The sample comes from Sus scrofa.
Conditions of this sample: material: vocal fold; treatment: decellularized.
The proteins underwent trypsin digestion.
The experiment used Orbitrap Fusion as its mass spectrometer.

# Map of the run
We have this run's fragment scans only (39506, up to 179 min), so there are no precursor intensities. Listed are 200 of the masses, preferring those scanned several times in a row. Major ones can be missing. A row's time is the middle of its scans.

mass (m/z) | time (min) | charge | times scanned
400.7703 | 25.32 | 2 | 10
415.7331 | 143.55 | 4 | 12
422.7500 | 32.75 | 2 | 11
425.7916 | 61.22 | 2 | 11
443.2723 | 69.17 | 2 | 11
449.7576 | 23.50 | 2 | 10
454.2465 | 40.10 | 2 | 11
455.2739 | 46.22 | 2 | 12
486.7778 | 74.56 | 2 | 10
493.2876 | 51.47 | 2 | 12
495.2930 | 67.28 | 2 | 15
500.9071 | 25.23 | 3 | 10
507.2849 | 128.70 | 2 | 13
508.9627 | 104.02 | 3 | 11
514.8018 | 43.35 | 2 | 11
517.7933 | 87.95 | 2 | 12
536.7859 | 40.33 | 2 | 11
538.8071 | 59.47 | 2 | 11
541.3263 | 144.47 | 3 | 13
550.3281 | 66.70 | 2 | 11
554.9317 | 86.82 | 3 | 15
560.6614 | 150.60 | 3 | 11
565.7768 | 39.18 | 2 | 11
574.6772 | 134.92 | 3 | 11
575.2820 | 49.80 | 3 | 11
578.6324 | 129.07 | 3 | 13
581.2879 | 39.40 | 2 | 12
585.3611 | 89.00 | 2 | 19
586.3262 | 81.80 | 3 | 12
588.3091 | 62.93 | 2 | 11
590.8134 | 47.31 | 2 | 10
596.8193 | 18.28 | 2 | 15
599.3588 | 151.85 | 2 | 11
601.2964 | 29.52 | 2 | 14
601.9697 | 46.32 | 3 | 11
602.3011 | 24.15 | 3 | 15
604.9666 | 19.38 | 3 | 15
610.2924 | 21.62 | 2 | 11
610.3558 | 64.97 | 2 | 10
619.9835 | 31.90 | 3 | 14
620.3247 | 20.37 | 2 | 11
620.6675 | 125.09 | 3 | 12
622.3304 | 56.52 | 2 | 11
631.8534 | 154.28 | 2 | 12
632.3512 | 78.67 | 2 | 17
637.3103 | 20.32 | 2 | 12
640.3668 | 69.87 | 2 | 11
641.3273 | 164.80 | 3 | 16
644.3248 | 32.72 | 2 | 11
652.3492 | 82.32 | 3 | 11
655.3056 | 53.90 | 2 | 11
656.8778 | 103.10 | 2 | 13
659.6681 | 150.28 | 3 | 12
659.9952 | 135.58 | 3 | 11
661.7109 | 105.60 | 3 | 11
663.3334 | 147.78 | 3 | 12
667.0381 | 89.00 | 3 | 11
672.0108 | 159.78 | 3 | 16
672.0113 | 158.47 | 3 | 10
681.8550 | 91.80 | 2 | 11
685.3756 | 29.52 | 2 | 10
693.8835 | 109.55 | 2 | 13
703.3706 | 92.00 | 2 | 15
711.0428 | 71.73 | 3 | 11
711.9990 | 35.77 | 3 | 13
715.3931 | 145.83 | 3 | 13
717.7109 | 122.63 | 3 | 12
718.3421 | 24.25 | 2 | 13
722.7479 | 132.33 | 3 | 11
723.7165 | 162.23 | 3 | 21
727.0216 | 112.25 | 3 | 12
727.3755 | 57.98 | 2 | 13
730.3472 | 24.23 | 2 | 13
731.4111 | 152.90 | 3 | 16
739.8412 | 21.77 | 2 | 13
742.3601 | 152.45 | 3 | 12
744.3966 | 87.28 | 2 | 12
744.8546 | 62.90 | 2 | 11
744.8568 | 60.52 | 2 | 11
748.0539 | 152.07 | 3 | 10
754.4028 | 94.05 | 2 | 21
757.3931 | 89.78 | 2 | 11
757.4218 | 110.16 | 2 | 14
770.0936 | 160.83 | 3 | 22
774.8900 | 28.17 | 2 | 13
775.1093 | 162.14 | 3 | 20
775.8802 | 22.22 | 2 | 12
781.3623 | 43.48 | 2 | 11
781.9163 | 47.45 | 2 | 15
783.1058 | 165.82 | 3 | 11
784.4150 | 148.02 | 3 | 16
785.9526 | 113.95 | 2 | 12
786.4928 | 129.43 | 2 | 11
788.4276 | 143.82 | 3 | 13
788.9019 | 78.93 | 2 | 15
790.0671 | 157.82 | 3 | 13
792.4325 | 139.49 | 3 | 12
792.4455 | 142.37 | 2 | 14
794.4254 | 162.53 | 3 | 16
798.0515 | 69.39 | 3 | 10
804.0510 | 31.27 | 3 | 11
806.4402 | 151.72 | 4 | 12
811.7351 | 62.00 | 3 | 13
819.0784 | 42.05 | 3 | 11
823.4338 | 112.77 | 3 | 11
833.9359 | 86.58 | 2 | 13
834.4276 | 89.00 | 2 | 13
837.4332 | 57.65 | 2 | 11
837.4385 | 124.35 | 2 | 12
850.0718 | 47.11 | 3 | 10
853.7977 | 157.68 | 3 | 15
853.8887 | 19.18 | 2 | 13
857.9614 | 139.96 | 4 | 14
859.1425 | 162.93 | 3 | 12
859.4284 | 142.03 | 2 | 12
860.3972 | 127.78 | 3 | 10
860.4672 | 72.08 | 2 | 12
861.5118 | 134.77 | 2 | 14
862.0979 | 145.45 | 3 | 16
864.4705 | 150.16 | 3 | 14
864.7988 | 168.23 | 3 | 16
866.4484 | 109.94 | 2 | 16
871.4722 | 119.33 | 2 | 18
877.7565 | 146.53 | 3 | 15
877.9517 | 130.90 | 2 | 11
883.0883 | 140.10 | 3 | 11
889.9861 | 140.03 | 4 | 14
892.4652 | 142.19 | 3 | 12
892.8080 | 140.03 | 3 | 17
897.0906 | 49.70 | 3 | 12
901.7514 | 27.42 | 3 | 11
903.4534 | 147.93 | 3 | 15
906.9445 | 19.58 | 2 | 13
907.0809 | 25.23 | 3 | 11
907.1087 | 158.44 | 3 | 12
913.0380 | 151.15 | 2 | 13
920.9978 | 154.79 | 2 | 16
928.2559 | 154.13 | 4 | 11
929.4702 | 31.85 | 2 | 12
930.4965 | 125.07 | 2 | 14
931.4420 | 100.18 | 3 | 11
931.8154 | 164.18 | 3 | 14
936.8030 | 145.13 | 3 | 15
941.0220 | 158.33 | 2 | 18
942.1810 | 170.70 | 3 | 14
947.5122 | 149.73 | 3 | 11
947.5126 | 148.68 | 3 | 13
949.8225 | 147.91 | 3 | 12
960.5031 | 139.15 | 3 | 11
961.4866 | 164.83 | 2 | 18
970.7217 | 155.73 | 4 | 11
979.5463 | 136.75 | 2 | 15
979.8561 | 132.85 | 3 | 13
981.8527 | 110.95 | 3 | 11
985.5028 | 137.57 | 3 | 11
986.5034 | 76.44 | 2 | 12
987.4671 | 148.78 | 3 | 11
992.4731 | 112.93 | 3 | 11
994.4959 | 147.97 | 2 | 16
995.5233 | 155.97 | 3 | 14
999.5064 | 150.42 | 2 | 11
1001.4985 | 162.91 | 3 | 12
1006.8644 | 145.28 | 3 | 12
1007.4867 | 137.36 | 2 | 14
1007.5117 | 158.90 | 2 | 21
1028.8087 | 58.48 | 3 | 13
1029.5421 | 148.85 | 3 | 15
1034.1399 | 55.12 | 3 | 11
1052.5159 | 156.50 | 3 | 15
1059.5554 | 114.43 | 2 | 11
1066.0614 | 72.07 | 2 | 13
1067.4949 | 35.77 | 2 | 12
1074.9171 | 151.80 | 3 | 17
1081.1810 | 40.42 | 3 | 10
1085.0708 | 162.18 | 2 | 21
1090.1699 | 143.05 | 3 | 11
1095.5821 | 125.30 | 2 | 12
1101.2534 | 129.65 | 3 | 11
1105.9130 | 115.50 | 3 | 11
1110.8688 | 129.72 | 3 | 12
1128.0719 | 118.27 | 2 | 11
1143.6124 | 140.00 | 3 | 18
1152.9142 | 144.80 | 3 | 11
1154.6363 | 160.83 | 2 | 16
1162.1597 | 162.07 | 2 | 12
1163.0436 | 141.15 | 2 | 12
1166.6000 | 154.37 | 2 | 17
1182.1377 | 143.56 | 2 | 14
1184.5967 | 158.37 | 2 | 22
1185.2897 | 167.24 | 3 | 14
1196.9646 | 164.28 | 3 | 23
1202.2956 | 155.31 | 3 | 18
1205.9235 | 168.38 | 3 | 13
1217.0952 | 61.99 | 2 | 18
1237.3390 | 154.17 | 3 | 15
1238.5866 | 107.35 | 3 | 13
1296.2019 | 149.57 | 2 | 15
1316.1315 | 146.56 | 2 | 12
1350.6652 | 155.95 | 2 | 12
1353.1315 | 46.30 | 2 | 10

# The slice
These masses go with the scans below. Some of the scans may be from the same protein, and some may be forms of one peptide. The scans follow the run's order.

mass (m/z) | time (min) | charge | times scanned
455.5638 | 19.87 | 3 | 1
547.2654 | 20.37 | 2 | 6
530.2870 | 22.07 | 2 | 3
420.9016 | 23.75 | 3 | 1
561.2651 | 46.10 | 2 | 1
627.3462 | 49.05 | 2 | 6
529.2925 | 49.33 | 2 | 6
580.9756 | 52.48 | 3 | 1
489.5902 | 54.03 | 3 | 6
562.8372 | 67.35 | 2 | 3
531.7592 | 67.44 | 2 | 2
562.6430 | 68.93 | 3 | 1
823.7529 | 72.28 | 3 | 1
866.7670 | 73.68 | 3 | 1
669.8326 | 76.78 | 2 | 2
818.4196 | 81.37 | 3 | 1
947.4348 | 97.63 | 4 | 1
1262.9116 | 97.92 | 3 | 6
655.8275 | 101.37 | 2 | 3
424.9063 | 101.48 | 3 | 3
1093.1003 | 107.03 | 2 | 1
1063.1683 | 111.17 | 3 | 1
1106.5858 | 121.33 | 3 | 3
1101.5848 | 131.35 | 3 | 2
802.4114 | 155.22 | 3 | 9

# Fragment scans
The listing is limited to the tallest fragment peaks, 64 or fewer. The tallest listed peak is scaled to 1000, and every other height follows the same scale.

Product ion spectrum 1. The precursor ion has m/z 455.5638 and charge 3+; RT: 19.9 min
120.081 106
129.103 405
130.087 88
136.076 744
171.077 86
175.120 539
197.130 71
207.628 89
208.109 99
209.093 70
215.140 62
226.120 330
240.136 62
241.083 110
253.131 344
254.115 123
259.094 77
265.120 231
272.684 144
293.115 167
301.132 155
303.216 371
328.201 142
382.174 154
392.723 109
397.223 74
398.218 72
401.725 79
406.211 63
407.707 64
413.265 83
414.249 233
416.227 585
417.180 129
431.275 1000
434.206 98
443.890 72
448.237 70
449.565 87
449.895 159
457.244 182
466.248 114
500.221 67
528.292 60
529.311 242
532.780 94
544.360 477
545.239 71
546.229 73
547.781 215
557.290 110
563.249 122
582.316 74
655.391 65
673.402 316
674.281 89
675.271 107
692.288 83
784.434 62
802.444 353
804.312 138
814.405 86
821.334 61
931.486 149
Fragment annotation: [(136.076, "Y immonium"), (175.120, "y1"), (207.628, "y3-NH3 2+"), (209.093, "b3-NH3 2+"), (241.083, "EE-H2O internal"), (253.131, "b2-H2O"), (254.115, "b2-NH3"), (259.094, "EE internal"), (265.120, "YE-CO internal"), (272.684, "y4 2+"), (293.115, "YE internal"), (303.216, "y2"), (328.201, "y5-H2O 2+"), (392.723, "y6-H2O 2+"), (401.725, "y6 2+"), (406.211, "a3"), (413.265, "y3-H2O"), (414.249, "y3-NH3"), (417.180, "b3-NH3"), (431.275, "y3"), (434.206, "b3"), (449.565, "parent-H2O 3+"), (449.895, "parent-NH3 3+"), (457.244, "y7-H2O 2+"), (466.248, "y7 2+"), (544.360, "y4"), (545.239, "b4-H2O"), (547.781, "y8 2+"), (563.249, "b4"), (655.391, "y5-H2O"), (673.402, "y5"), (674.281, "b5-H2O"), (675.271, "b5-NH3"), (692.288, "b5"), (784.434, "y6-H2O"), (802.444, "y6"), (804.312, "b6-NH3"), (821.334, "b6"), (931.486, "y7")]
Putative peptide: [Formyl]-NKYEEEIQKR (confidence 90%)
Protein: Keratin, type II cytoskeletal 8 (A0A480KAI2) (or a close relative)

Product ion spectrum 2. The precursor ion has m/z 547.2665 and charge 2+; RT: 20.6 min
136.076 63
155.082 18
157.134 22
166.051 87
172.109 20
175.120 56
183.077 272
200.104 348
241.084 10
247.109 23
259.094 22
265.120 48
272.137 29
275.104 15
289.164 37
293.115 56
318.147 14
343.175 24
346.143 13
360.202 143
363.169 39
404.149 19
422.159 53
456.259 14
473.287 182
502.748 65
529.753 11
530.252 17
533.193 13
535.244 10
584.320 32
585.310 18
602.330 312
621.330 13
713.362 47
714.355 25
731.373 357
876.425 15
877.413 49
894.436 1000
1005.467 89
Fragment annotation: [(136.076, "Y immonium"), (172.109, "a2"), (175.120, "y1"), (183.077, "b2-NH3"), (200.104, "b2"), (241.084, "EE-H2O internal"), (259.094, "EE internal"), (265.120, "YE-CO internal"), (272.137, "y2-NH3"), (275.104, "YE-H2O internal"), (289.164, "y2"), (293.115, "YE internal"), (343.175, "y3-NH3"), (346.143, "b3-NH3"), (360.202, "y3"), (363.169, "b3"), (404.149, "YEE-H2O internal"), (422.159, "YEE internal"), (456.259, "y4-NH3"), (473.287, "y4"), (502.748, "y8-H2O 2+"), (535.244, "YEEI internal"), (584.320, "y5-H2O"), (602.330, "y5"), (713.362, "y6-H2O"), (731.373, "y6"), (876.425, "y7-H2O"), (877.413, "y7-NH3"), (894.436, "y7"), (1005.467, "y8-NH3")]
Putative peptide: AQYEEIANR (confidence 99%)
Protein: Keratin, type II cytoskeletal 8 (A0A480KAI2) (or a close relative)

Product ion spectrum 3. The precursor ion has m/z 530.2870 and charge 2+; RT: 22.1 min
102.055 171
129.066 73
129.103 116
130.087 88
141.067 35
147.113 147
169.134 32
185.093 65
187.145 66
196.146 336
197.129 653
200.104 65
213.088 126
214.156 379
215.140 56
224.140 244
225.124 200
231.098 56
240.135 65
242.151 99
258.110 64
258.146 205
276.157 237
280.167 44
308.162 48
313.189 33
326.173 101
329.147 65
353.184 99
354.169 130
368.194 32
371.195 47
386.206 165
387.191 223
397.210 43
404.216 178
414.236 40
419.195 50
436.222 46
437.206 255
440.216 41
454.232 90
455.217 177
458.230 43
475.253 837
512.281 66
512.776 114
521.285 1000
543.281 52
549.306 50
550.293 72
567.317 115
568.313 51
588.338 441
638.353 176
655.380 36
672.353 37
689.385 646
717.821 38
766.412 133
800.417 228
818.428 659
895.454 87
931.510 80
Fragment annotation: [(102.055, "E immonium"), (129.103, "y1-H2O"), (130.087, "y1-NH3"), (147.113, "y1"), (187.145, "TL-CO internal"), (197.129, "TL-H2O internal"), (200.104, "AQ internal"), (213.088, "ET-H2O internal"), (214.156, "a2"), (215.140, "TL internal"), (224.140, "b2-H2O"), (225.124, "b2-NH3"), (231.098, "ET internal"), (242.151, "b2"), (258.110, "QE internal"), (258.146, "y2-H2O"), (276.157, "y2"), (313.189, "LAQ internal"), (329.147, "AQE internal"), (353.184, "b3-H2O"), (354.169, "b3-NH3"), (371.195, "b3"), (386.206, "y3-H2O"), (387.191, "y3-NH3"), (404.216, "y3"), (414.236, "TLAQ internal"), (454.232, "b4-H2O"), (455.217, "b4-NH3"), (458.230, "y4-NH3"), (475.253, "y4"), (521.285, "parent-H2O 2+"), (567.317, "b5-H2O"), (588.338, "y5"), (638.353, "b6-H2O"), (672.353, "y6-NH3"), (689.385, "y6"), (766.412, "b7-H2O"), (800.417, "y7-H2O"), (818.428, "y7"), (895.454, "b8-H2O"), (931.510, "y8")]
Putative peptide: QLETLAQEK (confidence 99%)
Protein: Keratin, type II cytoskeletal 8 (A0A480KAI2) (or a close relative)

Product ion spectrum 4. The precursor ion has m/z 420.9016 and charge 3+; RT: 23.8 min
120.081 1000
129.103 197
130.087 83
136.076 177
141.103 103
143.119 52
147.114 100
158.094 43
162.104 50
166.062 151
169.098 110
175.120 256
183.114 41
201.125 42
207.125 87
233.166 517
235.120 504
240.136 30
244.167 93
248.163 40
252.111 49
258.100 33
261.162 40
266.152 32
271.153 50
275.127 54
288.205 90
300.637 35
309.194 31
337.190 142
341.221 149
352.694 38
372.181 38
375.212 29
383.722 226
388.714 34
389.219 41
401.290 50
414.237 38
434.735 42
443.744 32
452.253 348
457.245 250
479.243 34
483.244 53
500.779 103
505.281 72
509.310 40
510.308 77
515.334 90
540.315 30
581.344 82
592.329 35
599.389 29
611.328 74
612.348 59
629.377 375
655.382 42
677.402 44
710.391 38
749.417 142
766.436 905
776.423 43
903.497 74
Fragment annotation: [(120.081, "F immonium"), (158.094, "y1-NH3"), (175.120, "y1"), (207.125, "PH-CO internal"), (233.166, "a2"), (235.120, "PH internal"), (252.111, "HN internal"), (261.162, "b2"), (275.127, "HH internal"), (288.205, "y2"), (341.221, "NLL internal"), (372.181, "PHH internal"), (375.212, "y6-NH3 2+"), (383.722, "y6 2+"), (401.290, "y3"), (443.744, "y7-NH3 2+"), (452.253, "y7 2+"), (479.243, "HNNL internal"), (500.779, "y8 2+"), (515.334, "y4"), (612.348, "y5-NH3"), (629.377, "y5"), (749.417, "y6-NH3"), (766.436, "y6"), (903.497, "y7")]
Putative peptide: FLPHHNNLLR (confidence 99%)
Protein: Long palate lung and nasal epithelium protein 5 (BPIFB5, A0A4X1T131)

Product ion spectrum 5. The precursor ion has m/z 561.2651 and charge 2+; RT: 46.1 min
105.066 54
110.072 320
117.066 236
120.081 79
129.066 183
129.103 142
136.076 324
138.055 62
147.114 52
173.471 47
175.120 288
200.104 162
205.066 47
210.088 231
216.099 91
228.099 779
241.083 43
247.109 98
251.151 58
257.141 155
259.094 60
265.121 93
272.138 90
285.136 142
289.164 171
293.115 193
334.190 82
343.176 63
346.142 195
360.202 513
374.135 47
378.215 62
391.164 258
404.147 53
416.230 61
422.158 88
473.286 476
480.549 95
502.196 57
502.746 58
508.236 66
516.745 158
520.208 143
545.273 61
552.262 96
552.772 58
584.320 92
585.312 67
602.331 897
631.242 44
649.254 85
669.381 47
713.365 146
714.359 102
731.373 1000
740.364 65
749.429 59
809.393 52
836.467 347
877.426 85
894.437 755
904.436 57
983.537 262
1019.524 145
Compared with scan 2, this peptide measures about 28.00 Da heavier. Recurring here: scan 2's y1, y2, y3, y4, y5, y6 and y7. Moved by the same mass: that scan's b2 to 228.099, b3 to 391.164.
Fragment annotation: [(136.076, "Y immonium"), (175.120, "y1"), (200.104, "a2"), (210.088, "b2-H2O"), (228.099, "b2"), (241.083, "EE-H2O internal"), (259.094, "EE internal"), (265.121, "YE-CO internal"), (272.138, "y2-NH3"), (289.164, "y2"), (293.115, "YE internal"), (343.176, "y3-NH3"), (360.202, "y3"), (374.135, "b3-NH3"), (391.164, "b3"), (404.147, "YEE-H2O internal"), (422.158, "YEE internal"), (473.286, "y4"), (502.196, "b4-H2O"), (502.746, "y8-H2O 2+"), (520.208, "b4"), (552.262, "parent-H2O 2+"), (584.320, "y5-H2O"), (602.331, "y5"), (631.242, "b5-H2O"), (649.254, "b5"), (713.365, "y6-H2O"), (731.373, "y6"), (894.437, "y7")]
Putative peptide: [Formyl]-AQYEEIANR (confidence 90%)
Protein: Keratin, type II cytoskeletal 8 (A0A480KAI2) (or a close relative)

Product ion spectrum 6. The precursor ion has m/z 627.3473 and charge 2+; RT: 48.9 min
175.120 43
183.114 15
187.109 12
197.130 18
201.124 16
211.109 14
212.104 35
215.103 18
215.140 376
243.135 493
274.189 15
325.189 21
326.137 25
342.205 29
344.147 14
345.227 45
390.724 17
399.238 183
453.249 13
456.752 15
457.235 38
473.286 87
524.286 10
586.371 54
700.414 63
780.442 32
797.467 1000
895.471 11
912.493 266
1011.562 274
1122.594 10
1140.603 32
Fragment annotation: [(175.120, "y1"), (187.109, "VD-CO internal"), (212.104, "PN internal"), (215.103, "VD internal"), (215.140, "a2"), (243.135, "b2"), (274.189, "y2"), (325.189, "PNI internal"), (326.137, "EVD-H2O internal"), (342.205, "b3"), (344.147, "EVD internal"), (345.227, "y3"), (390.724, "y7-NH3 2+"), (399.238, "y7 2+"), (453.249, "PNIQ internal"), (456.752, "y8 2+"), (457.235, "b4"), (473.286, "y4"), (524.286, "PNIQA internal"), (586.371, "y5"), (700.414, "y6"), (780.442, "y7-NH3"), (797.467, "y7"), (895.471, "y8-NH3"), (912.493, "y8"), (1011.562, "y9"), (1122.594, "y10-H2O"), (1140.603, "y10")]
Putative peptide: LEVDPNIQAVR (confidence 99%)
Protein: Keratin, type II cytoskeletal 8 (A0A480KAI2) (or a close relative)

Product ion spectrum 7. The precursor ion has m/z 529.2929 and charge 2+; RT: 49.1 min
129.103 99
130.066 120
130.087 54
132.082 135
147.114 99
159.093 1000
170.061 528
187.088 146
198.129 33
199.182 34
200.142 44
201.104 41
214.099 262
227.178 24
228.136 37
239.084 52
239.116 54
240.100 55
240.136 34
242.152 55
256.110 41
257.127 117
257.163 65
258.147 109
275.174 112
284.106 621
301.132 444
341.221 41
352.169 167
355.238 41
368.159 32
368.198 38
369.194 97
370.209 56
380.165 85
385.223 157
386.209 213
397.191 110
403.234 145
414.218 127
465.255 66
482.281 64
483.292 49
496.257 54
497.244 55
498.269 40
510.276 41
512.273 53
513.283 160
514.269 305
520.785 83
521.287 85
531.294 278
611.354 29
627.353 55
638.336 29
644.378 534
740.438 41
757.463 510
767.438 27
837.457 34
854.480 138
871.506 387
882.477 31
Fragment annotation: [(129.103, "y1-H2O"), (130.087, "y1-NH3"), (147.114, "y1"), (159.093, "W immonium"), (199.182, "LL-CO internal"), (200.142, "NL-CO internal"), (227.178, "LL internal"), (228.136, "NL internal"), (242.152, "LQ internal"), (257.127, "QQ internal"), (257.163, "y2-H2O"), (258.147, "y2-NH3"), (275.174, "y2"), (284.106, "b2-NH3"), (301.132, "b2"), (341.221, "NLL internal"), (355.238, "LLQ internal"), (370.209, "LQQ internal"), (385.223, "y3-H2O"), (386.209, "y3-NH3"), (397.191, "b3-NH3"), (403.234, "y3"), (414.218, "b3"), (498.269, "LQQQ internal"), (510.276, "b4-NH3"), (513.283, "y4-H2O"), (514.269, "y4-NH3"), (520.785, "parent-NH3 2+"), (521.287, "parent-NH3 2+ M+1"), (531.294, "y4"), (627.353, "y5-NH3"), (638.336, "b5-NH3"), (644.378, "y5"), (740.438, "y6-NH3"), (757.463, "y6"), (854.480, "y7-NH3"), (871.506, "y7")]
Putative peptide: WNLLQQQK (confidence 99%)
Protein: Keratin, type II cytoskeletal 8 (A0A480KAI2) (or a close relative)

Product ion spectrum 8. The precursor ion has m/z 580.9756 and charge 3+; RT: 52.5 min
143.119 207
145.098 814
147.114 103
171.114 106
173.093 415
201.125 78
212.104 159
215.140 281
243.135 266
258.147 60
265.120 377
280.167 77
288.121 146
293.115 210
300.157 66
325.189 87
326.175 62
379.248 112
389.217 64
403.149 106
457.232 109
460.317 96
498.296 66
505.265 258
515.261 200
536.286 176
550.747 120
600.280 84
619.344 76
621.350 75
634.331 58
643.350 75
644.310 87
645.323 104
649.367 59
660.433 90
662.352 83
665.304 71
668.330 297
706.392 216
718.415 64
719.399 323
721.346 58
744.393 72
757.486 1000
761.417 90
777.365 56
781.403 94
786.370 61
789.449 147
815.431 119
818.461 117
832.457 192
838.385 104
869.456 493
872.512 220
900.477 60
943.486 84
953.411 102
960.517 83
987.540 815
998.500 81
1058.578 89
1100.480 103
Against scan 6, the neutral mass is about 487.22 Da heavier. The peaks in common include scan 6's b2 and b4. Moved by the same mass: scan 6's y1 to 662.352 (y5 here), y2 to 761.417 (y6 here), y3 to 832.457 (y7 here), y4 to 960.517 (y8 here).
Fragment annotation: [(147.114, "y1"), (215.140, "a2"), (243.135, "b2"), (258.147, "y2-H2O"), (325.189, "PNI internal"), (457.232, "b4"), (505.265, "y4"), (645.323, "y5-NH3"), (662.352, "y5"), (668.330, "b6"), (744.393, "y6-NH3"), (761.417, "y6"), (815.431, "y7-NH3"), (832.457, "y7"), (943.486, "y8-NH3"), (960.517, "y8")]
Putative peptide: LEVDPNIQAVR[Deamidated]TQEK (confidence 90%)
Protein: Keratin, type II cytoskeletal 8 (A0A480KAI2) (or a close relative)

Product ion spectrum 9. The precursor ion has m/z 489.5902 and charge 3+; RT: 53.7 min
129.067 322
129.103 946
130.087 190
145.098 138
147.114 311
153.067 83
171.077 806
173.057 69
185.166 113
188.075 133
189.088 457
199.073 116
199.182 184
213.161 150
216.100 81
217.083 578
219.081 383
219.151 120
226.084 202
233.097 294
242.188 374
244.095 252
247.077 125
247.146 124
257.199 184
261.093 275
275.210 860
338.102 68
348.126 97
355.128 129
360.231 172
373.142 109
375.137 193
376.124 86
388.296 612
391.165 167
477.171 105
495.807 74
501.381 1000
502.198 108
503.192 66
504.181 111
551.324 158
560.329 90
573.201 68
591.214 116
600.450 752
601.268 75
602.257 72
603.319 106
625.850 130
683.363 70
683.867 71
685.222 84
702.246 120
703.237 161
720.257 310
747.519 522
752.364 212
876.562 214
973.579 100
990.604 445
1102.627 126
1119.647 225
Fragment annotation: [(129.103, "y1-H2O"), (130.087, "y1-NH3"), (147.114, "y1"), (185.166, "VI-CO internal"), (189.088, "a2"), (199.073, "b2-H2O"), (213.161, "VI internal"), (216.100, "EN-CO internal"), (217.083, "b2"), (219.081, "DM-CO internal"), (219.151, "FV-CO internal"), (226.084, "EN-H2O internal"), (233.097, "ME-CO internal"), (242.188, "IK internal"), (244.095, "EN internal"), (247.077, "DM internal"), (247.146, "FV internal"), (257.199, "y2-H2O"), (261.093, "ME internal"), (275.210, "y2"), (348.126, "b3"), (360.231, "FVI internal"), (375.137, "MEN internal"), (376.124, "DME internal"), (388.296, "y3"), (391.165, "NEF internal"), (477.171, "b4"), (495.807, "y8 2+"), (501.381, "y4"), (504.181, "MENE internal"), (551.324, "y9-H2O 2+"), (560.329, "y9 2+"), (573.201, "b5-H2O"), (591.214, "b5"), (600.450, "y5"), (625.850, "y10 2+"), (683.363, "y11 2+"), (683.867, "y11 2+ M+1"), (702.246, "b6-H2O"), (703.237, "b6-NH3"), (720.257, "b6"), (747.519, "y6"), (876.562, "y7"), (973.579, "y8-NH3"), (990.604, "y8"), (1102.627, "y9-NH3"), (1119.647, "y9")]
Putative peptide: TDMENEFVIIKK (confidence 99%)
Protein: Keratin, type II cytoskeletal 8 (A0A480KAI2) (or a close relative)

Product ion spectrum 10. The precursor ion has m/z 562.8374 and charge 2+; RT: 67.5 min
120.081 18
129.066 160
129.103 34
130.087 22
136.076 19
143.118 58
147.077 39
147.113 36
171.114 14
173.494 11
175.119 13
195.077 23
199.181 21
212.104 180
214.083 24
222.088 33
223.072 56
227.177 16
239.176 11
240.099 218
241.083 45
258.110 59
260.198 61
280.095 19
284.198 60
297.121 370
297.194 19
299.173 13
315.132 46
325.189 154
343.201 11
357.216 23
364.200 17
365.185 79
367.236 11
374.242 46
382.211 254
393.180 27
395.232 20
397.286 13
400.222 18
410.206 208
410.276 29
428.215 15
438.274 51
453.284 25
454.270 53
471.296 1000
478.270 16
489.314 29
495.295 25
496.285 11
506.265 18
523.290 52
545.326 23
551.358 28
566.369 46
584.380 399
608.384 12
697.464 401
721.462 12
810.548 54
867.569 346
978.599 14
Fragment annotation: [(129.103, "y1-H2O"), (130.087, "y1-NH3"), (143.118, "GL-CO internal"), (147.113, "y1"), (171.114, "GL internal"), (199.181, "LL-CO internal"), (212.104, "PN internal"), (227.177, "LL internal"), (240.099, "b2-H2O"), (241.083, "b2-NH3"), (258.110, "b2"), (260.198, "y2"), (284.198, "GLL internal"), (297.121, "b3-H2O"), (299.173, "QGL internal"), (315.132, "b3"), (325.189, "LPN internal"), (357.216, "y3-NH3"), (374.242, "y3"), (397.286, "GLLL internal"), (400.222, "a4"), (410.206, "b4-H2O"), (428.215, "b4"), (438.274, "LLPN internal"), (453.284, "y4-H2O"), (454.270, "y4-NH3"), (471.296, "y4"), (523.290, "b5-H2O"), (584.380, "y5"), (697.464, "y6"), (810.548, "y7"), (867.569, "y8"), (978.599, "y9-NH3")]
Putative peptide: EQGLLLPNIK (confidence 99%)
Protein: Long palate lung and nasal epithelium protein 5 (BPIFB5, A0A4X1T131)

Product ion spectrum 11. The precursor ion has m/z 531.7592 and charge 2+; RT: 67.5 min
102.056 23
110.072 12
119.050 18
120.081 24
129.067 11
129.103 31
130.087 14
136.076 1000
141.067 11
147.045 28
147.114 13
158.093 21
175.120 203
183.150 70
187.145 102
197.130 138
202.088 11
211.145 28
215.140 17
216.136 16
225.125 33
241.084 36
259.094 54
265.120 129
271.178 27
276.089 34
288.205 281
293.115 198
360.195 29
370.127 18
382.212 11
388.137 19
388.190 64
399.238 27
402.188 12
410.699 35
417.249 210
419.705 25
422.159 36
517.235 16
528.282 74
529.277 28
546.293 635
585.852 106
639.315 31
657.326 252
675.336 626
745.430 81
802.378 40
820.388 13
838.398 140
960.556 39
Fragment annotation: [(102.056, "E immonium"), (136.076, "Y immonium"), (158.093, "y1-NH3"), (175.120, "y1"), (197.130, "a2"), (225.125, "b2"), (241.084, "EE-H2O internal"), (259.094, "EE internal"), (265.120, "YE-CO internal"), (271.178, "y2-NH3"), (288.205, "y2"), (293.115, "YE internal"), (360.195, "a3"), (370.127, "EEE-H2O internal"), (388.137, "EEE internal"), (388.190, "b3"), (399.238, "y3-H2O"), (410.699, "y6-H2O 2+"), (417.249, "y3"), (419.705, "y6 2+"), (422.159, "YEE internal"), (517.235, "b4"), (528.282, "y4-H2O"), (546.293, "y4"), (657.326, "y5-H2O"), (675.336, "y5"), (820.388, "y6-H2O"), (838.398, "y6")]
Putative peptide: [Gln->pyro-Glu]-QLYEEEIR (confidence 99%)
Protein: Keratin, type II cytoskeletal 8 (A0A480KAI2) (or a close relative)

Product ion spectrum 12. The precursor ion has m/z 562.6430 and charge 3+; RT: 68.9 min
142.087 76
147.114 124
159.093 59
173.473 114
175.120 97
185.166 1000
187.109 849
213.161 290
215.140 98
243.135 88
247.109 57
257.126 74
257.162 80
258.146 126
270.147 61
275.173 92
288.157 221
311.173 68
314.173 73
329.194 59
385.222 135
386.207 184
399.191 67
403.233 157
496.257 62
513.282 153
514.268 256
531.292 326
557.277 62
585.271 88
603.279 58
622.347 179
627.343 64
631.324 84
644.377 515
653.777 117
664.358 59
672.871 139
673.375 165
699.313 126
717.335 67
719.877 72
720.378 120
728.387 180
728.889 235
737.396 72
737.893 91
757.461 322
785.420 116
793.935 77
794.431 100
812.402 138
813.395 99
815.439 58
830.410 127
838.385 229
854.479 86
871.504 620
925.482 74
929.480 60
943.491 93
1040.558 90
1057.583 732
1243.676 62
Against scan 7, the neutral mass is about 628.34 Da heavier. The peaks in common include that scan's y1, y2, y3, y4, y5, y6 and y7. Shifted by that mass: that scan's b2 to 929.480 (b7 here).
Fragment annotation: [(147.114, "y1"), (159.093, "W immonium"), (185.166, "a2"), (213.161, "b2"), (215.140, "LE-CO internal"), (243.135, "LE internal"), (257.126, "QQ internal"), (257.162, "y2-H2O"), (258.146, "y2-NH3"), (270.147, "TK[Carboxymethyl]-H2O internal"), (275.173, "y2"), (288.157, "TK[Carboxymethyl] internal"), (385.222, "y3-H2O"), (386.207, "y3-NH3"), (403.233, "y3"), (513.282, "y4-H2O"), (514.268, "y4-NH3"), (531.292, "y4"), (603.279, "ETK[Carboxymethyl]W internal"), (622.347, "y9 2+"), (644.377, "y5"), (664.358, "y10-NH3 2+"), (672.871, "y10 2+"), (673.375, "y10 2+ M+1"), (728.387, "y11-H2O 2+"), (728.889, "y11-H2O 2+ M+1"), (737.396, "y11 2+"), (737.893, "y11 2+ M+1"), (757.461, "y6"), (785.420, "y12-NH3 2+"), (793.935, "y12 2+"), (794.431, "y12 2+ M+1"), (815.439, "b6"), (854.479, "y7-NH3"), (871.504, "y7"), (929.480, "b7"), (1040.558, "y8-NH3"), (1057.583, "y8"), (1243.676, "y9")]
Putative peptide: VLETK[Carboxymethyl]WNLLQQQK (confidence 75%) or none of these (confidence 25%)
Protein: Keratin, type II cytoskeletal 8 (A0A480KAI2) (or a close relative), if the peptide is right

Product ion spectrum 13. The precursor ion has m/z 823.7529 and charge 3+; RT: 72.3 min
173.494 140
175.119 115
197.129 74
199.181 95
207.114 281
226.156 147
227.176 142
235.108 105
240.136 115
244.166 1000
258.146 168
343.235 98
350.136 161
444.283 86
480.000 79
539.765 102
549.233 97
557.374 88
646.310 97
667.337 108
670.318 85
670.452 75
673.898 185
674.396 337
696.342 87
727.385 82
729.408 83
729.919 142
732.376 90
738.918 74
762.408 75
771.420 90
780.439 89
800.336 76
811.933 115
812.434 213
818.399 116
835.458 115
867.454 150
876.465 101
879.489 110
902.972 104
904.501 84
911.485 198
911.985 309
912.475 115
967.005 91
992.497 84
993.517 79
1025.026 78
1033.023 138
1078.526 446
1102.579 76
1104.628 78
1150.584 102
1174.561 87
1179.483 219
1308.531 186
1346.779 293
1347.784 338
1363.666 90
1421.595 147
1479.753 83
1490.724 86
Fragment annotation: [(226.156, "y2-H2O"), (240.136, "b3-H2O"), (244.166, "y2"), (258.146, "b3"), (343.235, "y3"), (350.136, "SFD internal"), (444.283, "y4"), (557.374, "y5"), (670.452, "y6"), (673.898, "y12 2+"), (729.408, "y13-H2O 2+"), (811.933, "y14 2+"), (812.434, "y14 2+ M+1"), (867.454, "y15-NH3 2+"), (879.489, "y16-CH4SO 2+"), (902.972, "y16-NH3 2+"), (911.485, "y16 2+"), (911.985, "y16 2+ M+1"), (967.005, "y17-NH3 2+"), (1033.023, "y18 2+"), (1346.779, "y12"), (1347.784, "y12 M+1")]
Putative peptide: GISFDQAQM[Oxidation]EPSQNHLLLTVPK (confidence 90%)
Protein: Long palate lung and nasal epithelium protein 5 (BPIFB5, A0A4X1T131)

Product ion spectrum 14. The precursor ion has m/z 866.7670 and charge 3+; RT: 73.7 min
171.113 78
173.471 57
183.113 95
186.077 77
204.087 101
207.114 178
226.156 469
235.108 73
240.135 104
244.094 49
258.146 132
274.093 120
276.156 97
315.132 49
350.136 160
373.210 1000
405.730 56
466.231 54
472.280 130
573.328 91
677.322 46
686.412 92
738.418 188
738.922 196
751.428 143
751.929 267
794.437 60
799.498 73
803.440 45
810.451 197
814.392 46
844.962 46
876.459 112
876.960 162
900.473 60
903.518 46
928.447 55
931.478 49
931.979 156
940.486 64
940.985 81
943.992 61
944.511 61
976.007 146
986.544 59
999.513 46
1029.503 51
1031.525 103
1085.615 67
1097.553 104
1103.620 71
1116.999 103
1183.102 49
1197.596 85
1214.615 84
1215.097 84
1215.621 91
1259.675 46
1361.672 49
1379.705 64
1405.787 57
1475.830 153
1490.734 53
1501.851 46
Against scan 13, this peptide measures about 129.04 Da heavier. Recurring here: that scan's b3. Moved by the same mass: that scan's y2 to 373.210 (y3 here), y3 to 472.280 (y4 here), y4 to 573.328 (y5 here), y5 to 686.412 (y6 here), y6 to 799.498 (y7 here).
Fragment annotation: [(171.113, "b2"), (207.114, "SF-CO internal"), (226.156, "PK internal"), (235.108, "SF internal"), (240.135, "b3-H2O"), (244.094, "DQ internal"), (258.146, "b3"), (276.156, "y2"), (315.132, "DQA internal"), (350.136, "SFD internal"), (373.210, "y3"), (472.280, "y4"), (573.328, "y5"), (686.412, "y6"), (738.418, "y13 2+"), (738.922, "y13 2+ M+1"), (799.498, "y7"), (876.459, "y15 2+"), (876.960, "y15 2+ M+1"), (931.478, "y16-H2O 2+"), (931.979, "y16-NH3 2+"), (940.486, "y16 2+"), (940.985, "y16 2+ M+1"), (976.007, "y17 2+"), (1031.525, "y18-NH3 2+"), (1097.553, "y19 2+"), (1475.830, "y13")]
Putative peptide: GISFDQAQM[Oxidation]EPSQNHLLLTVPKE (confidence 99%)
Protein: Long palate lung and nasal epithelium protein 5 (BPIFB5, A0A4X1T131)

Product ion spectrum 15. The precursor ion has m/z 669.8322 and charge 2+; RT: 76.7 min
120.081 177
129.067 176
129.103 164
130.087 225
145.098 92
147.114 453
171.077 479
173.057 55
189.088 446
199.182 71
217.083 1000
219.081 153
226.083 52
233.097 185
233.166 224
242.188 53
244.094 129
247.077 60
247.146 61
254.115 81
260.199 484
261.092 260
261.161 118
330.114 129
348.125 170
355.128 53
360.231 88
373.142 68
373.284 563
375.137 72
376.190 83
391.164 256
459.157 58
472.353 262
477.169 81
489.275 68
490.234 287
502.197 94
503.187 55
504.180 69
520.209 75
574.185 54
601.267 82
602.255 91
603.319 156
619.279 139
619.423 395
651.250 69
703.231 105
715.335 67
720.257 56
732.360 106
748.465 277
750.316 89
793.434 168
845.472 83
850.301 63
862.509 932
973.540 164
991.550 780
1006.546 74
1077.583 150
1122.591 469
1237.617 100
Relative to scan 9, the neutral mass is about 128.10 Da lighter. The peaks in common include that scan's b2, b3, b4, b6 and y1. Shifted by that mass: scan 9's y3 to 260.199 (y2 here), y4 to 373.284 (y3 here), y5 to 472.353 (y4 here), y6 to 619.423 (y5 here), y7 to 748.465 (y6 here).
Fragment annotation: [(120.081, "F immonium"), (129.103, "y1-H2O"), (130.087, "y1-NH3"), (147.114, "y1"), (189.088, "a2"), (217.083, "b2"), (219.081, "DM-CO internal"), (226.083, "EN-H2O internal"), (233.097, "ME-CO internal"), (242.188, "y2-H2O"), (244.094, "EN internal"), (247.077, "DM internal"), (247.146, "FV internal"), (260.199, "y2"), (261.092, "ME internal"), (330.114, "b3-H2O"), (348.125, "b3"), (360.231, "FVI internal"), (373.284, "y3"), (375.137, "MEN internal"), (376.190, "EFV internal"), (391.164, "NEF internal"), (459.157, "b4-H2O"), (472.353, "y4"), (477.169, "b4"), (489.275, "EFVI internal"), (490.234, "NEFV internal"), (504.180, "MENE internal"), (520.209, "ENEF internal"), (574.185, "b5-NH3"), (619.423, "y5"), (703.231, "b6-NH3"), (720.257, "b6"), (748.465, "y6"), (850.301, "b7-NH3"), (862.509, "y7"), (973.540, "y8-H2O"), (991.550, "y8"), (1122.591, "y9"), (1237.617, "y10")]
Putative peptide: TDMENEFVIIK (confidence 99%)
Protein: Keratin, type II cytoskeletal 8 (A0A480KAI2) (or a close relative)

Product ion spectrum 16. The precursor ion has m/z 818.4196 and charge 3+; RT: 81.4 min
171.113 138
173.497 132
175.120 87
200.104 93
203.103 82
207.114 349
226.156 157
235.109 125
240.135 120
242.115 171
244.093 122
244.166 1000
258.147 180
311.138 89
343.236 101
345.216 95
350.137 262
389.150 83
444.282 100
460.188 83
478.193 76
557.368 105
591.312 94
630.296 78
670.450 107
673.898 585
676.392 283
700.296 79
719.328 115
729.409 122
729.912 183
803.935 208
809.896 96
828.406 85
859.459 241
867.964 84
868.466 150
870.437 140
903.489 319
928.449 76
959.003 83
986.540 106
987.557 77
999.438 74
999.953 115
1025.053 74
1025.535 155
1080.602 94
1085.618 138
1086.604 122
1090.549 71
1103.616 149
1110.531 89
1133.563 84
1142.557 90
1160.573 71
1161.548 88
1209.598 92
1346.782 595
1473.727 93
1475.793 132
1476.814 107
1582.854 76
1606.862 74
Relative to scan 13, this peptide measures about 16.00 Da lighter. Shared peaks include scan 13's b3, y2, y3, y4, y5, y6, y12 and y12 2+. Moved by the same mass, divided by the ion's charge: that scan's y14 2+ to 803.935, y16 2+ to 903.489.
Fragment annotation: [(171.113, "b2"), (200.104, "QA internal"), (207.114, "SF-CO internal"), (226.156, "y2-H2O"), (235.109, "SF internal"), (240.135, "b3-H2O"), (244.093, "DQ internal"), (244.166, "y2"), (258.147, "b3"), (343.236, "y3"), (350.137, "SFD internal"), (389.150, "QME internal"), (444.282, "y4"), (460.188, "AQME internal"), (478.193, "SFDQ internal"), (557.368, "y5"), (630.296, "b6-H2O"), (670.450, "y6"), (673.898, "y12 2+"), (719.328, "b7"), (729.409, "y13-H2O 2+"), (729.912, "y13-NH3 2+"), (803.935, "y14 2+"), (859.459, "y15-NH3 2+"), (867.964, "y15 2+"), (868.466, "y15 2+ M+1"), (903.489, "y16 2+"), (959.003, "y17-NH3 2+"), (1133.563, "y20-NH3 2+"), (1346.782, "y12"), (1606.862, "y14")]
Putative peptide: GISFDQAQMEPSQNHLLLTVPK (confidence 99%)
Protein: Long palate lung and nasal epithelium protein 5 (BPIFB5, A0A4X1T131)

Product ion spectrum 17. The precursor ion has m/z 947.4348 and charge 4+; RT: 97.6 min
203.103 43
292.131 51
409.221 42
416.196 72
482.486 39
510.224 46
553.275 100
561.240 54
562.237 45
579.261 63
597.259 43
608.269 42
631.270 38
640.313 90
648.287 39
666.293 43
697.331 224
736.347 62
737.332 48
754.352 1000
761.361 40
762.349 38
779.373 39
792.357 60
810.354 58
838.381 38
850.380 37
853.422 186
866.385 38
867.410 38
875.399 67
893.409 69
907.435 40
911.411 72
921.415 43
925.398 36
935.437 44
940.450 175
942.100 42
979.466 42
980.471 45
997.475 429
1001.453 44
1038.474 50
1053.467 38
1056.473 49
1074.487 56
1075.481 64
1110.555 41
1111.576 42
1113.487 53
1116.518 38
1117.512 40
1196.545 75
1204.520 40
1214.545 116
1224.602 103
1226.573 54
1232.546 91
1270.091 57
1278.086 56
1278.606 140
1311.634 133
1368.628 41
Fragment annotation: [(203.103, "b2"), (292.131, "YQ internal"), (409.221, "y3"), (416.196, "PGFN internal"), (510.224, "b5"), (553.275, "y5"), (579.261, "PGFNY internal"), (597.259, "b6"), (640.313, "y6"), (666.293, "PGFNYS internal"), (697.331, "y7"), (736.347, "y8-H2O"), (737.332, "y8-NH3"), (754.352, "y8"), (792.357, "b9-H2O"), (810.354, "b9"), (853.422, "y9"), (893.409, "b10-H2O"), (911.411, "b10"), (940.450, "y10"), (979.466, "y11-H2O"), (980.471, "y21-NH3 2+"), (997.475, "y11"), (1056.473, "b11-H2O"), (1074.487, "b11"), (1110.555, "y12"), (1113.487, "b12-H2O"), (1214.545, "b13-H2O"), (1224.602, "y14"), (1232.546, "b13"), (1278.086, "y26 2+"), (1311.634, "y15"), (1368.628, "b15-H2O")]
Putative peptide: TTSGYSGGVTYGTPGFNYSLSSYQSGGLGSVGGSGSFSR (confidence 90%)
Protein: Keratin, type II cytoskeletal 8 (A0A480KAI2) (or a close relative)

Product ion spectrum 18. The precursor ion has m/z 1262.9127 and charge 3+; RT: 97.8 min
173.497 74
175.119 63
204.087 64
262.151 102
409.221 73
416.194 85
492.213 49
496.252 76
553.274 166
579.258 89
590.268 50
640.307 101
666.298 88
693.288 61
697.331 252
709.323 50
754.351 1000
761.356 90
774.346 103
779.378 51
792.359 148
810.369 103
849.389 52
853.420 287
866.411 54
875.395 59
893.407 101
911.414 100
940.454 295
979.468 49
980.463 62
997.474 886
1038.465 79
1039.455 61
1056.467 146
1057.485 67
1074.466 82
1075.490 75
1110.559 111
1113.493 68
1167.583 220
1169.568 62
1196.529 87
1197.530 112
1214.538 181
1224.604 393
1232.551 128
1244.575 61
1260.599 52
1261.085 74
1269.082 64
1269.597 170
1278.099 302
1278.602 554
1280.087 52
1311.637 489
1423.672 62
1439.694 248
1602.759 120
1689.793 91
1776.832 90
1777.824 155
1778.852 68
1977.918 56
The same neutral mass as scan 17, in a different charge state and at about the same time. Recurring here: that scan's y8, y9, y10, y11, y12, y14, y15 and y26 2+.
Fragment annotation: [(175.119, "y1"), (262.151, "y2"), (409.221, "y3"), (416.194, "PGFN internal"), (492.213, "b5-H2O"), (496.252, "y4"), (553.274, "y5"), (579.258, "PGFNY internal"), (640.307, "y6"), (693.288, "b8-H2O"), (697.331, "y7"), (754.351, "y8"), (792.359, "b9-H2O"), (810.369, "b9"), (853.420, "y9"), (893.407, "b10-H2O"), (911.414, "b10"), (940.454, "y10"), (979.468, "y11-H2O"), (980.463, "y21-NH3 2+"), (997.474, "y11"), (1056.467, "b11-H2O"), (1110.559, "y12"), (1113.493, "b12-H2O"), (1167.583, "y13"), (1214.538, "b13-H2O"), (1224.604, "y14"), (1232.551, "b13"), (1269.082, "y26-H2O 2+"), (1269.597, "y26-NH3 2+"), (1278.099, "y26 2+"), (1278.602, "y26 2+ M+1"), (1311.637, "y15"), (1439.694, "y16"), (1602.759, "y17"), (1689.793, "y18"), (1776.832, "y19"), (1777.824, "y19 M+1")]
Putative peptide: TTSGYSGGVTYGTPGFNYSLSSYQSGGLGSVGGSGSFSR (confidence 99%)
Protein: Keratin, type II cytoskeletal 8 (A0A480KAI2) (or a close relative)

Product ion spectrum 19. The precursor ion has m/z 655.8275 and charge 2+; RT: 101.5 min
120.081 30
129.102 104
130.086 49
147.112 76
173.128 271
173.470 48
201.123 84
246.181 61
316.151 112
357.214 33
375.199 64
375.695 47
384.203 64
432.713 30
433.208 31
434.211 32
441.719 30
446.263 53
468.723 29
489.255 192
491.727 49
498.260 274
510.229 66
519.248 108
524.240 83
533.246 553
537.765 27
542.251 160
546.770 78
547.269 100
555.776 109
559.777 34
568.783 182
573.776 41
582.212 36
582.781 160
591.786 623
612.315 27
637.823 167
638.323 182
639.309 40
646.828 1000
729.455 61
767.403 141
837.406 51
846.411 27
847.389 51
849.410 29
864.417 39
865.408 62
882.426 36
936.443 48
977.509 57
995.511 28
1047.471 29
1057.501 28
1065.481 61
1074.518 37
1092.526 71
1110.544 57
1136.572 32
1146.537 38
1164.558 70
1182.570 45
Fragment annotation: [(129.102, "y1-H2O"), (130.086, "y1-NH3"), (147.112, "y1"), (173.128, "a2"), (201.123, "b2"), (246.181, "y2"), (316.151, "b3"), (357.214, "y3-H2O"), (432.713, "y8-H2O 2+"), (433.208, "y8-NH3 2+"), (441.719, "y8 2+"), (446.263, "y4"), (489.255, "y9-H2O 2+"), (498.260, "y9 2+"), (546.770, "y10-H2O 2+"), (547.269, "y10-H2O 2+ M+1"), (555.776, "y10 2+"), (582.212, "b5"), (612.315, "y11 2+"), (646.828, "parent-H2O 2+"), (729.455, "y7"), (837.406, "a8"), (847.389, "b8-H2O"), (864.417, "y8-H2O"), (865.408, "b8"), (882.426, "y8"), (936.443, "b9"), (977.509, "y9-H2O"), (995.511, "y9"), (1047.471, "b10-H2O"), (1065.481, "b10"), (1092.526, "y10-H2O"), (1110.544, "y10"), (1146.537, "b11-H2O"), (1164.558, "b11")]
Putative peptide: SLDLDGIIAEVK with a calcium ion in place of two protons (+37.947 Da) (unlocalised) (confidence 90%)
Protein: Keratin, type II cytoskeletal 8 (A0A480KAI2) (or a close relative)

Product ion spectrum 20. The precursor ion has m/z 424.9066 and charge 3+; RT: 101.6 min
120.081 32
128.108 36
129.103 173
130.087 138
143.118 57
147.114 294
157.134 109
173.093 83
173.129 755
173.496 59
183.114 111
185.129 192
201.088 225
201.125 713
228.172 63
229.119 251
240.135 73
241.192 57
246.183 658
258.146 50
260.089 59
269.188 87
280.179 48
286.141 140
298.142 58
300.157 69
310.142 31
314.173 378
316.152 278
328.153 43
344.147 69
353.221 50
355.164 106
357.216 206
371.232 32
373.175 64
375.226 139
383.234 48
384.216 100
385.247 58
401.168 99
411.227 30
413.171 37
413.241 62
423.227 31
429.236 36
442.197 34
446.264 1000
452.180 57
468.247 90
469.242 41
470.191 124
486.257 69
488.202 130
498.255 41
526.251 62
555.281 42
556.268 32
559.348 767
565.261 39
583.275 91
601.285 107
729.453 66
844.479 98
Against scan 19, the neutral mass is about 37.94 Da lighter. Shared peaks include scan 19's b2, b3, y1, y2, y4 and y7. Shifted by that mass: that scan's y8 to 844.479.
Fragment annotation: [(129.103, "y1-H2O"), (130.087, "y1-NH3"), (147.114, "y1"), (157.134, "IA-CO internal"), (173.093, "AE-CO internal"), (173.129, "a2"), (183.114, "b2-H2O"), (185.129, "IA internal"), (201.088, "AE internal"), (201.125, "b2"), (228.172, "y2-H2O"), (229.119, "LD internal"), (246.183, "y2"), (280.179, "y5 2+"), (286.141, "LDG internal"), (298.142, "b3-H2O"), (300.157, "AEV internal"), (314.173, "IAE internal"), (316.152, "b3"), (344.147, "DLD internal"), (357.216, "y3-H2O"), (375.226, "y3"), (401.168, "DLDG internal"), (411.227, "b4-H2O"), (413.241, "IAEV internal"), (429.236, "b4"), (446.264, "y4"), (526.251, "b5-H2O"), (559.348, "y5"), (583.275, "b6-H2O"), (601.285, "b6"), (729.453, "y7"), (844.479, "y8")]
Putative peptide: SLDLDGIIAEVK (confidence 99%)
Protein: Keratin, type II cytoskeletal 8 (A0A480KAI2) (or a close relative)

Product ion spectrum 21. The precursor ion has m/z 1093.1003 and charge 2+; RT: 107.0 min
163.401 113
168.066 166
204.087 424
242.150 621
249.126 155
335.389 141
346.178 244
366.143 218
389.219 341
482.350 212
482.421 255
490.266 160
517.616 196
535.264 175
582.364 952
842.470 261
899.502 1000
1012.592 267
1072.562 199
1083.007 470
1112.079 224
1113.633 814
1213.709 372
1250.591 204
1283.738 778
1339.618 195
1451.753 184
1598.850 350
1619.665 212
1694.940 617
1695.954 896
Fragment annotation: [(242.150, "b2"), (249.126, "FT internal"), (346.178, "FTP internal"), (389.219, "b3"), (490.266, "b4"), (582.364, "y6"), (842.470, "y8"), (899.502, "y9"), (1012.592, "y10"), (1072.562, "b10"), (1113.633, "y11"), (1283.738, "y13"), (1695.954, "y17")]
Putative peptide: LQFTPN[Deamidated]SIAVTLGPYPPGLAK (confidence 90%) or LQFTPNSIAVTLGPYPPGLAK picked at isotope +1 (confidence 5%)
Deamidation and a 13C precursor both add about 1 Da.
Protein: Long palate lung and nasal epithelium protein 5 (BPIFB5, A0A4X1T131)

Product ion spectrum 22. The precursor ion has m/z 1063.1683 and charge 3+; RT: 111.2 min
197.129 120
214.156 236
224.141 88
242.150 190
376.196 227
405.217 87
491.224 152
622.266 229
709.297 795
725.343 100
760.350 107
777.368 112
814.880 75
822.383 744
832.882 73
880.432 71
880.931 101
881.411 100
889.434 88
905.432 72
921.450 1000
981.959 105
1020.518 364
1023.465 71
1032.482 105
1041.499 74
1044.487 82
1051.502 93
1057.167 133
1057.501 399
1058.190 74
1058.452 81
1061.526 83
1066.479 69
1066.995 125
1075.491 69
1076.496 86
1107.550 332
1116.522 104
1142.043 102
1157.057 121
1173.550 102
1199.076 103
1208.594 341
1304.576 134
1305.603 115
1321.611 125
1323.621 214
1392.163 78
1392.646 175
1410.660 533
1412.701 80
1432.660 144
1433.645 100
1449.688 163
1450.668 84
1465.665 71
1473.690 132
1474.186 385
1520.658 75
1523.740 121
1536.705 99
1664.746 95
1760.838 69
Fragment annotation: [(214.156, "a2"), (224.141, "b2-H2O"), (242.150, "b2"), (376.196, "y3"), (405.217, "b3"), (491.224, "y4"), (622.266, "y5"), (709.297, "y6"), (725.343, "b11 2+"), (760.350, "b12-NH3 2+"), (822.383, "y7"), (832.882, "b13 2+"), (880.432, "b14-H2O 2+"), (880.931, "b14-H2O 2+ M+1"), (889.434, "b14 2+"), (905.432, "b7"), (921.450, "y8"), (981.959, "b16-NH3 2+"), (1020.518, "y9"), (1032.482, "b17-NH3 2+"), (1044.487, "b8-NH3"), (1057.167, "parent-H2O 3+"), (1057.501, "parent-NH3 3+"), (1061.526, "b8"), (1075.491, "b18-H2O 2+"), (1107.550, "y10"), (1142.043, "y20 2+"), (1173.550, "b9-NH3"), (1208.594, "y11"), (1304.576, "b10-NH3"), (1305.603, "y12-H2O"), (1321.611, "b10"), (1323.621, "y12"), (1392.163, "y24 2+"), (1392.646, "y13-H2O"), (1410.660, "y13"), (1432.660, "b11-NH3"), (1449.688, "b11"), (1473.690, "y25 2+"), (1474.186, "y25 2+ M+1"), (1523.740, "y14"), (1536.705, "b12"), (1664.746, "b13"), (1760.838, "b14-NH3")]
Putative peptide: QLYEEEIREMQSQISDTSVVLSMDNSR (confidence 99%)
Protein: Keratin, type II cytoskeletal 8 (A0A480KAI2) (or a close relative)

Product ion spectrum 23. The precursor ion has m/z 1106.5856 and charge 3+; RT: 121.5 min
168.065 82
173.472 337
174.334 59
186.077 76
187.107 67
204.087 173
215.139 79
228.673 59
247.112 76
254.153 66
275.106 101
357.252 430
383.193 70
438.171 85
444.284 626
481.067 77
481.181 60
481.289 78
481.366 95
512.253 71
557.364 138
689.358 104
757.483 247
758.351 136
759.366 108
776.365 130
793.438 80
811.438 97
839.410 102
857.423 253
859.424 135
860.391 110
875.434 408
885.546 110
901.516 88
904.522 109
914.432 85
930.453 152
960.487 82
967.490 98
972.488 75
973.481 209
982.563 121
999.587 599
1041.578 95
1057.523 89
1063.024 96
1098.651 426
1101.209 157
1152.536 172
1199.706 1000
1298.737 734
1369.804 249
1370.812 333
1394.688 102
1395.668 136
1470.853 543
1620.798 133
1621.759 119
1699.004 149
Fragment annotation: [(215.139, "IT internal"), (357.252, "y3"), (444.284, "y4"), (557.364, "y5"), (757.483, "y7"), (758.351, "b9-H2O"), (776.365, "b9"), (811.438, "b10-CH4SO"), (857.423, "b10-H2O"), (875.434, "b10"), (885.546, "y8"), (914.432, "b11-H2O"), (982.563, "y9-NH3"), (999.587, "y9"), (1098.651, "y10"), (1152.536, "b13"), (1199.706, "y11"), (1369.804, "y13"), (1370.812, "y13 M+1"), (1470.853, "y14"), (1620.798, "b19")]
Putative peptide: GGLGSGM[Oxidation]SLVGGYGGPSGLGGITAVTVNQSLLSPLK (confidence 90%)
Protein: Keratin, type II cytoskeletal 8 (A0A480KAI2) (or a close relative)

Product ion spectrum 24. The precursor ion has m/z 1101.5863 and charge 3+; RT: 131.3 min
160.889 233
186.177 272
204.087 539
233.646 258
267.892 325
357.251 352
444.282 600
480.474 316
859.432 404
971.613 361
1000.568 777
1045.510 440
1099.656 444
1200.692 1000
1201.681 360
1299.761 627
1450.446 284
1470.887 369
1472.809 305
Fragment annotation: [(357.251, "y3"), (444.282, "y4"), (859.432, "b10"), (1000.568, "y9"), (1099.656, "y10"), (1200.692, "y11"), (1299.761, "y12")]
Putative peptide: GGLGSGMSLVGGYGGPSGLGGITAVTVN[Deamidated]QSLLSPLK (confidence 45%) or GGLGSGMSLVGGYGGPSGLGGITAVTVNQ[Deamidated]SLLSPLK (confidence 10%) or none of these (confidence 45%)
The fragments leave the site open.
Protein: Keratin, type II cytoskeletal 8 (A0A480KAI2) (or a close relative), if the peptide is right

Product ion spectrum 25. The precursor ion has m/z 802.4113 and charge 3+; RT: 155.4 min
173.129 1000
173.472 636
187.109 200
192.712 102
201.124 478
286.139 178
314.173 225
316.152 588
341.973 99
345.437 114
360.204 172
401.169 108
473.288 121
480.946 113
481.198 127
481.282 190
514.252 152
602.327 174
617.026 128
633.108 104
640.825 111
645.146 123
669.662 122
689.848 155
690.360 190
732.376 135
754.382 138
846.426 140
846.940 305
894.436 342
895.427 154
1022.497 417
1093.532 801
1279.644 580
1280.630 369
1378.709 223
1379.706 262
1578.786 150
Against scan 20, the neutral mass is about 1132.51 Da heavier. The peaks in common include scan 20's b2 and b3. Moved by the same mass, divided by the ion's charge: scan 20's y1 to 1279.644 (y10 here), y2 to 1378.709 (y11 here), y4 to 1578.786 (y13 here), y5 2+ to 846.426 (y14 2+ here).
Fragment annotation: [(173.129, "a2"), (201.124, "b2"), (286.139, "LDG internal"), (314.173, "IAE internal"), (316.152, "b3"), (360.204, "y3"), (401.169, "DLDG internal"), (473.288, "y4"), (602.327, "y5"), (689.848, "y11 2+"), (754.382, "y12 2+"), (846.426, "y14 2+"), (894.436, "y7"), (1022.497, "y8"), (1093.532, "y9"), (1279.644, "y10"), (1378.709, "y11"), (1379.706, "y11 M+1"), (1578.786, "y13")]
Putative peptide: SLDLDGIIAEVK[Carboxymethyl]AQYEEIANR (confidence 75%) or none of these (confidence 25%)
Protein: Keratin, type II cytoskeletal 8 (A0A480KAI2) (or a close relative), if the peptide is right

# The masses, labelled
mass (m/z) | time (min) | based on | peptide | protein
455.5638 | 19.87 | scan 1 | [Formyl]-NKYEEEIQKR | Keratin, type II cytoskeletal 8 (A0A480KAI2) (or a close relative)
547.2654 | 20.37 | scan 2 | AQYEEIANR | Keratin, type II cytoskeletal 8 (A0A480KAI2) (or a close relative)
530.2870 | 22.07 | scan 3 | QLETLAQEK | Keratin, type II cytoskeletal 8 (A0A480KAI2) (or a close relative)
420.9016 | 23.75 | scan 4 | FLPHHNNLLR | BPIFB5
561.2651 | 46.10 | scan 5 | [Formyl]-AQYEEIANR | Keratin, type II cytoskeletal 8 (A0A480KAI2) (or a close relative)
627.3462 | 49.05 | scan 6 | LEVDPNIQAVR | Keratin, type II cytoskeletal 8 (A0A480KAI2) (or a close relative)
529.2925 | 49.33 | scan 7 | WNLLQQQK | Keratin, type II cytoskeletal 8 (A0A480KAI2) (or a close relative)
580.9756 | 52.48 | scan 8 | LEVDPNIQAVR[Deamidated]TQEK | Keratin, type II cytoskeletal 8 (A0A480KAI2) (or a close relative)
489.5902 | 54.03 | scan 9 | TDMENEFVIIKK | Keratin, type II cytoskeletal 8 (A0A480KAI2) (or a close relative)
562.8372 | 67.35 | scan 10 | EQGLLLPNIK | BPIFB5
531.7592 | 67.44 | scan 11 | [Gln->pyro-Glu]-QLYEEEIR | Keratin, type II cytoskeletal 8 (A0A480KAI2) (or a close relative)
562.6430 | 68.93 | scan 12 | VLETK[Carboxymethyl]WNLLQQQK (uncertain) | Keratin, type II cytoskeletal 8 (A0A480KAI2) (or a close relative), if the peptide is right
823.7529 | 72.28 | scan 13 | GISFDQAQM[Oxidation]EPSQNHLLLTVPK | BPIFB5
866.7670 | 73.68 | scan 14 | GISFDQAQM[Oxidation]EPSQNHLLLTVPKE | BPIFB5
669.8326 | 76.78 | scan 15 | TDMENEFVIIK | Keratin, type II cytoskeletal 8 (A0A480KAI2) (or a close relative)
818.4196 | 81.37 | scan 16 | GISFDQAQMEPSQNHLLLTVPK | BPIFB5
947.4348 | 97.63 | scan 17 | TTSGYSGGVTYGTPGFNYSLSSYQSGGLGSVGGSGSFSR | Keratin, type II cytoskeletal 8 (A0A480KAI2) (or a close relative)
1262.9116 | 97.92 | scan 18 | TTSGYSGGVTYGTPGFNYSLSSYQSGGLGSVGGSGSFSR | Keratin, type II cytoskeletal 8 (A0A480KAI2) (or a close relative)
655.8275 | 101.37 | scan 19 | SLDLDGIIAEVK with a calcium ion in place of two protons (+37.947 Da) (unlocalised) | Keratin, type II cytoskeletal 8 (A0A480KAI2) (or a close relative)
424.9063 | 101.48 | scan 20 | SLDLDGIIAEVK | Keratin, type II cytoskeletal 8 (A0A480KAI2) (or a close relative)
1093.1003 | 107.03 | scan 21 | LQFTPN[Deamidated]SIAVTLGPYPPGLAK | BPIFB5
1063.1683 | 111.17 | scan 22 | QLYEEEIREMQSQISDTSVVLSMDNSR | Keratin, type II cytoskeletal 8 (A0A480KAI2) (or a close relative)
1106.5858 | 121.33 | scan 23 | GGLGSGM[Oxidation]SLVGGYGGPSGLGGITAVTVNQSLLSPLK | Keratin, type II cytoskeletal 8 (A0A480KAI2) (or a close relative)
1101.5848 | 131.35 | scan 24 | GGLGSGMSLVGGYGGPSGLGGITAVTVN[Deamidated]QSLLSPLK (only a guess) | Keratin, type II cytoskeletal 8 (A0A480KAI2) (or a close relative), if the peptide is right
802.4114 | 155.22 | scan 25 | SLDLDGIIAEVK[Carboxymethyl]AQYEEIANR (uncertain) | Keratin, type II cytoskeletal 8 (A0A480KAI2) (or a close relative), if the peptide is right

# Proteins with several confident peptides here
- Scans 1, 2, 3, 5, 6, 7, 8, 9, 11, 15, 17, 18, 19, 20, 22 and 23: 13 peptides of Keratin, type II cytoskeletal 8 (A0A480KAI2). These scans cover residues 85-135, 166-173, 193-201, 220-241, 269-316 and 458-496 of its 524 residues. Scans 12, 24 and 25 may belong here too.
- Scans 4, 10, 13, 14, 16 and 21: 5 peptides of Long palate lung and nasal epithelium protein 5 (BPIFB5, A0A4X1T131). These scans cover residues 413-433 and 450-492 of its 492 residues.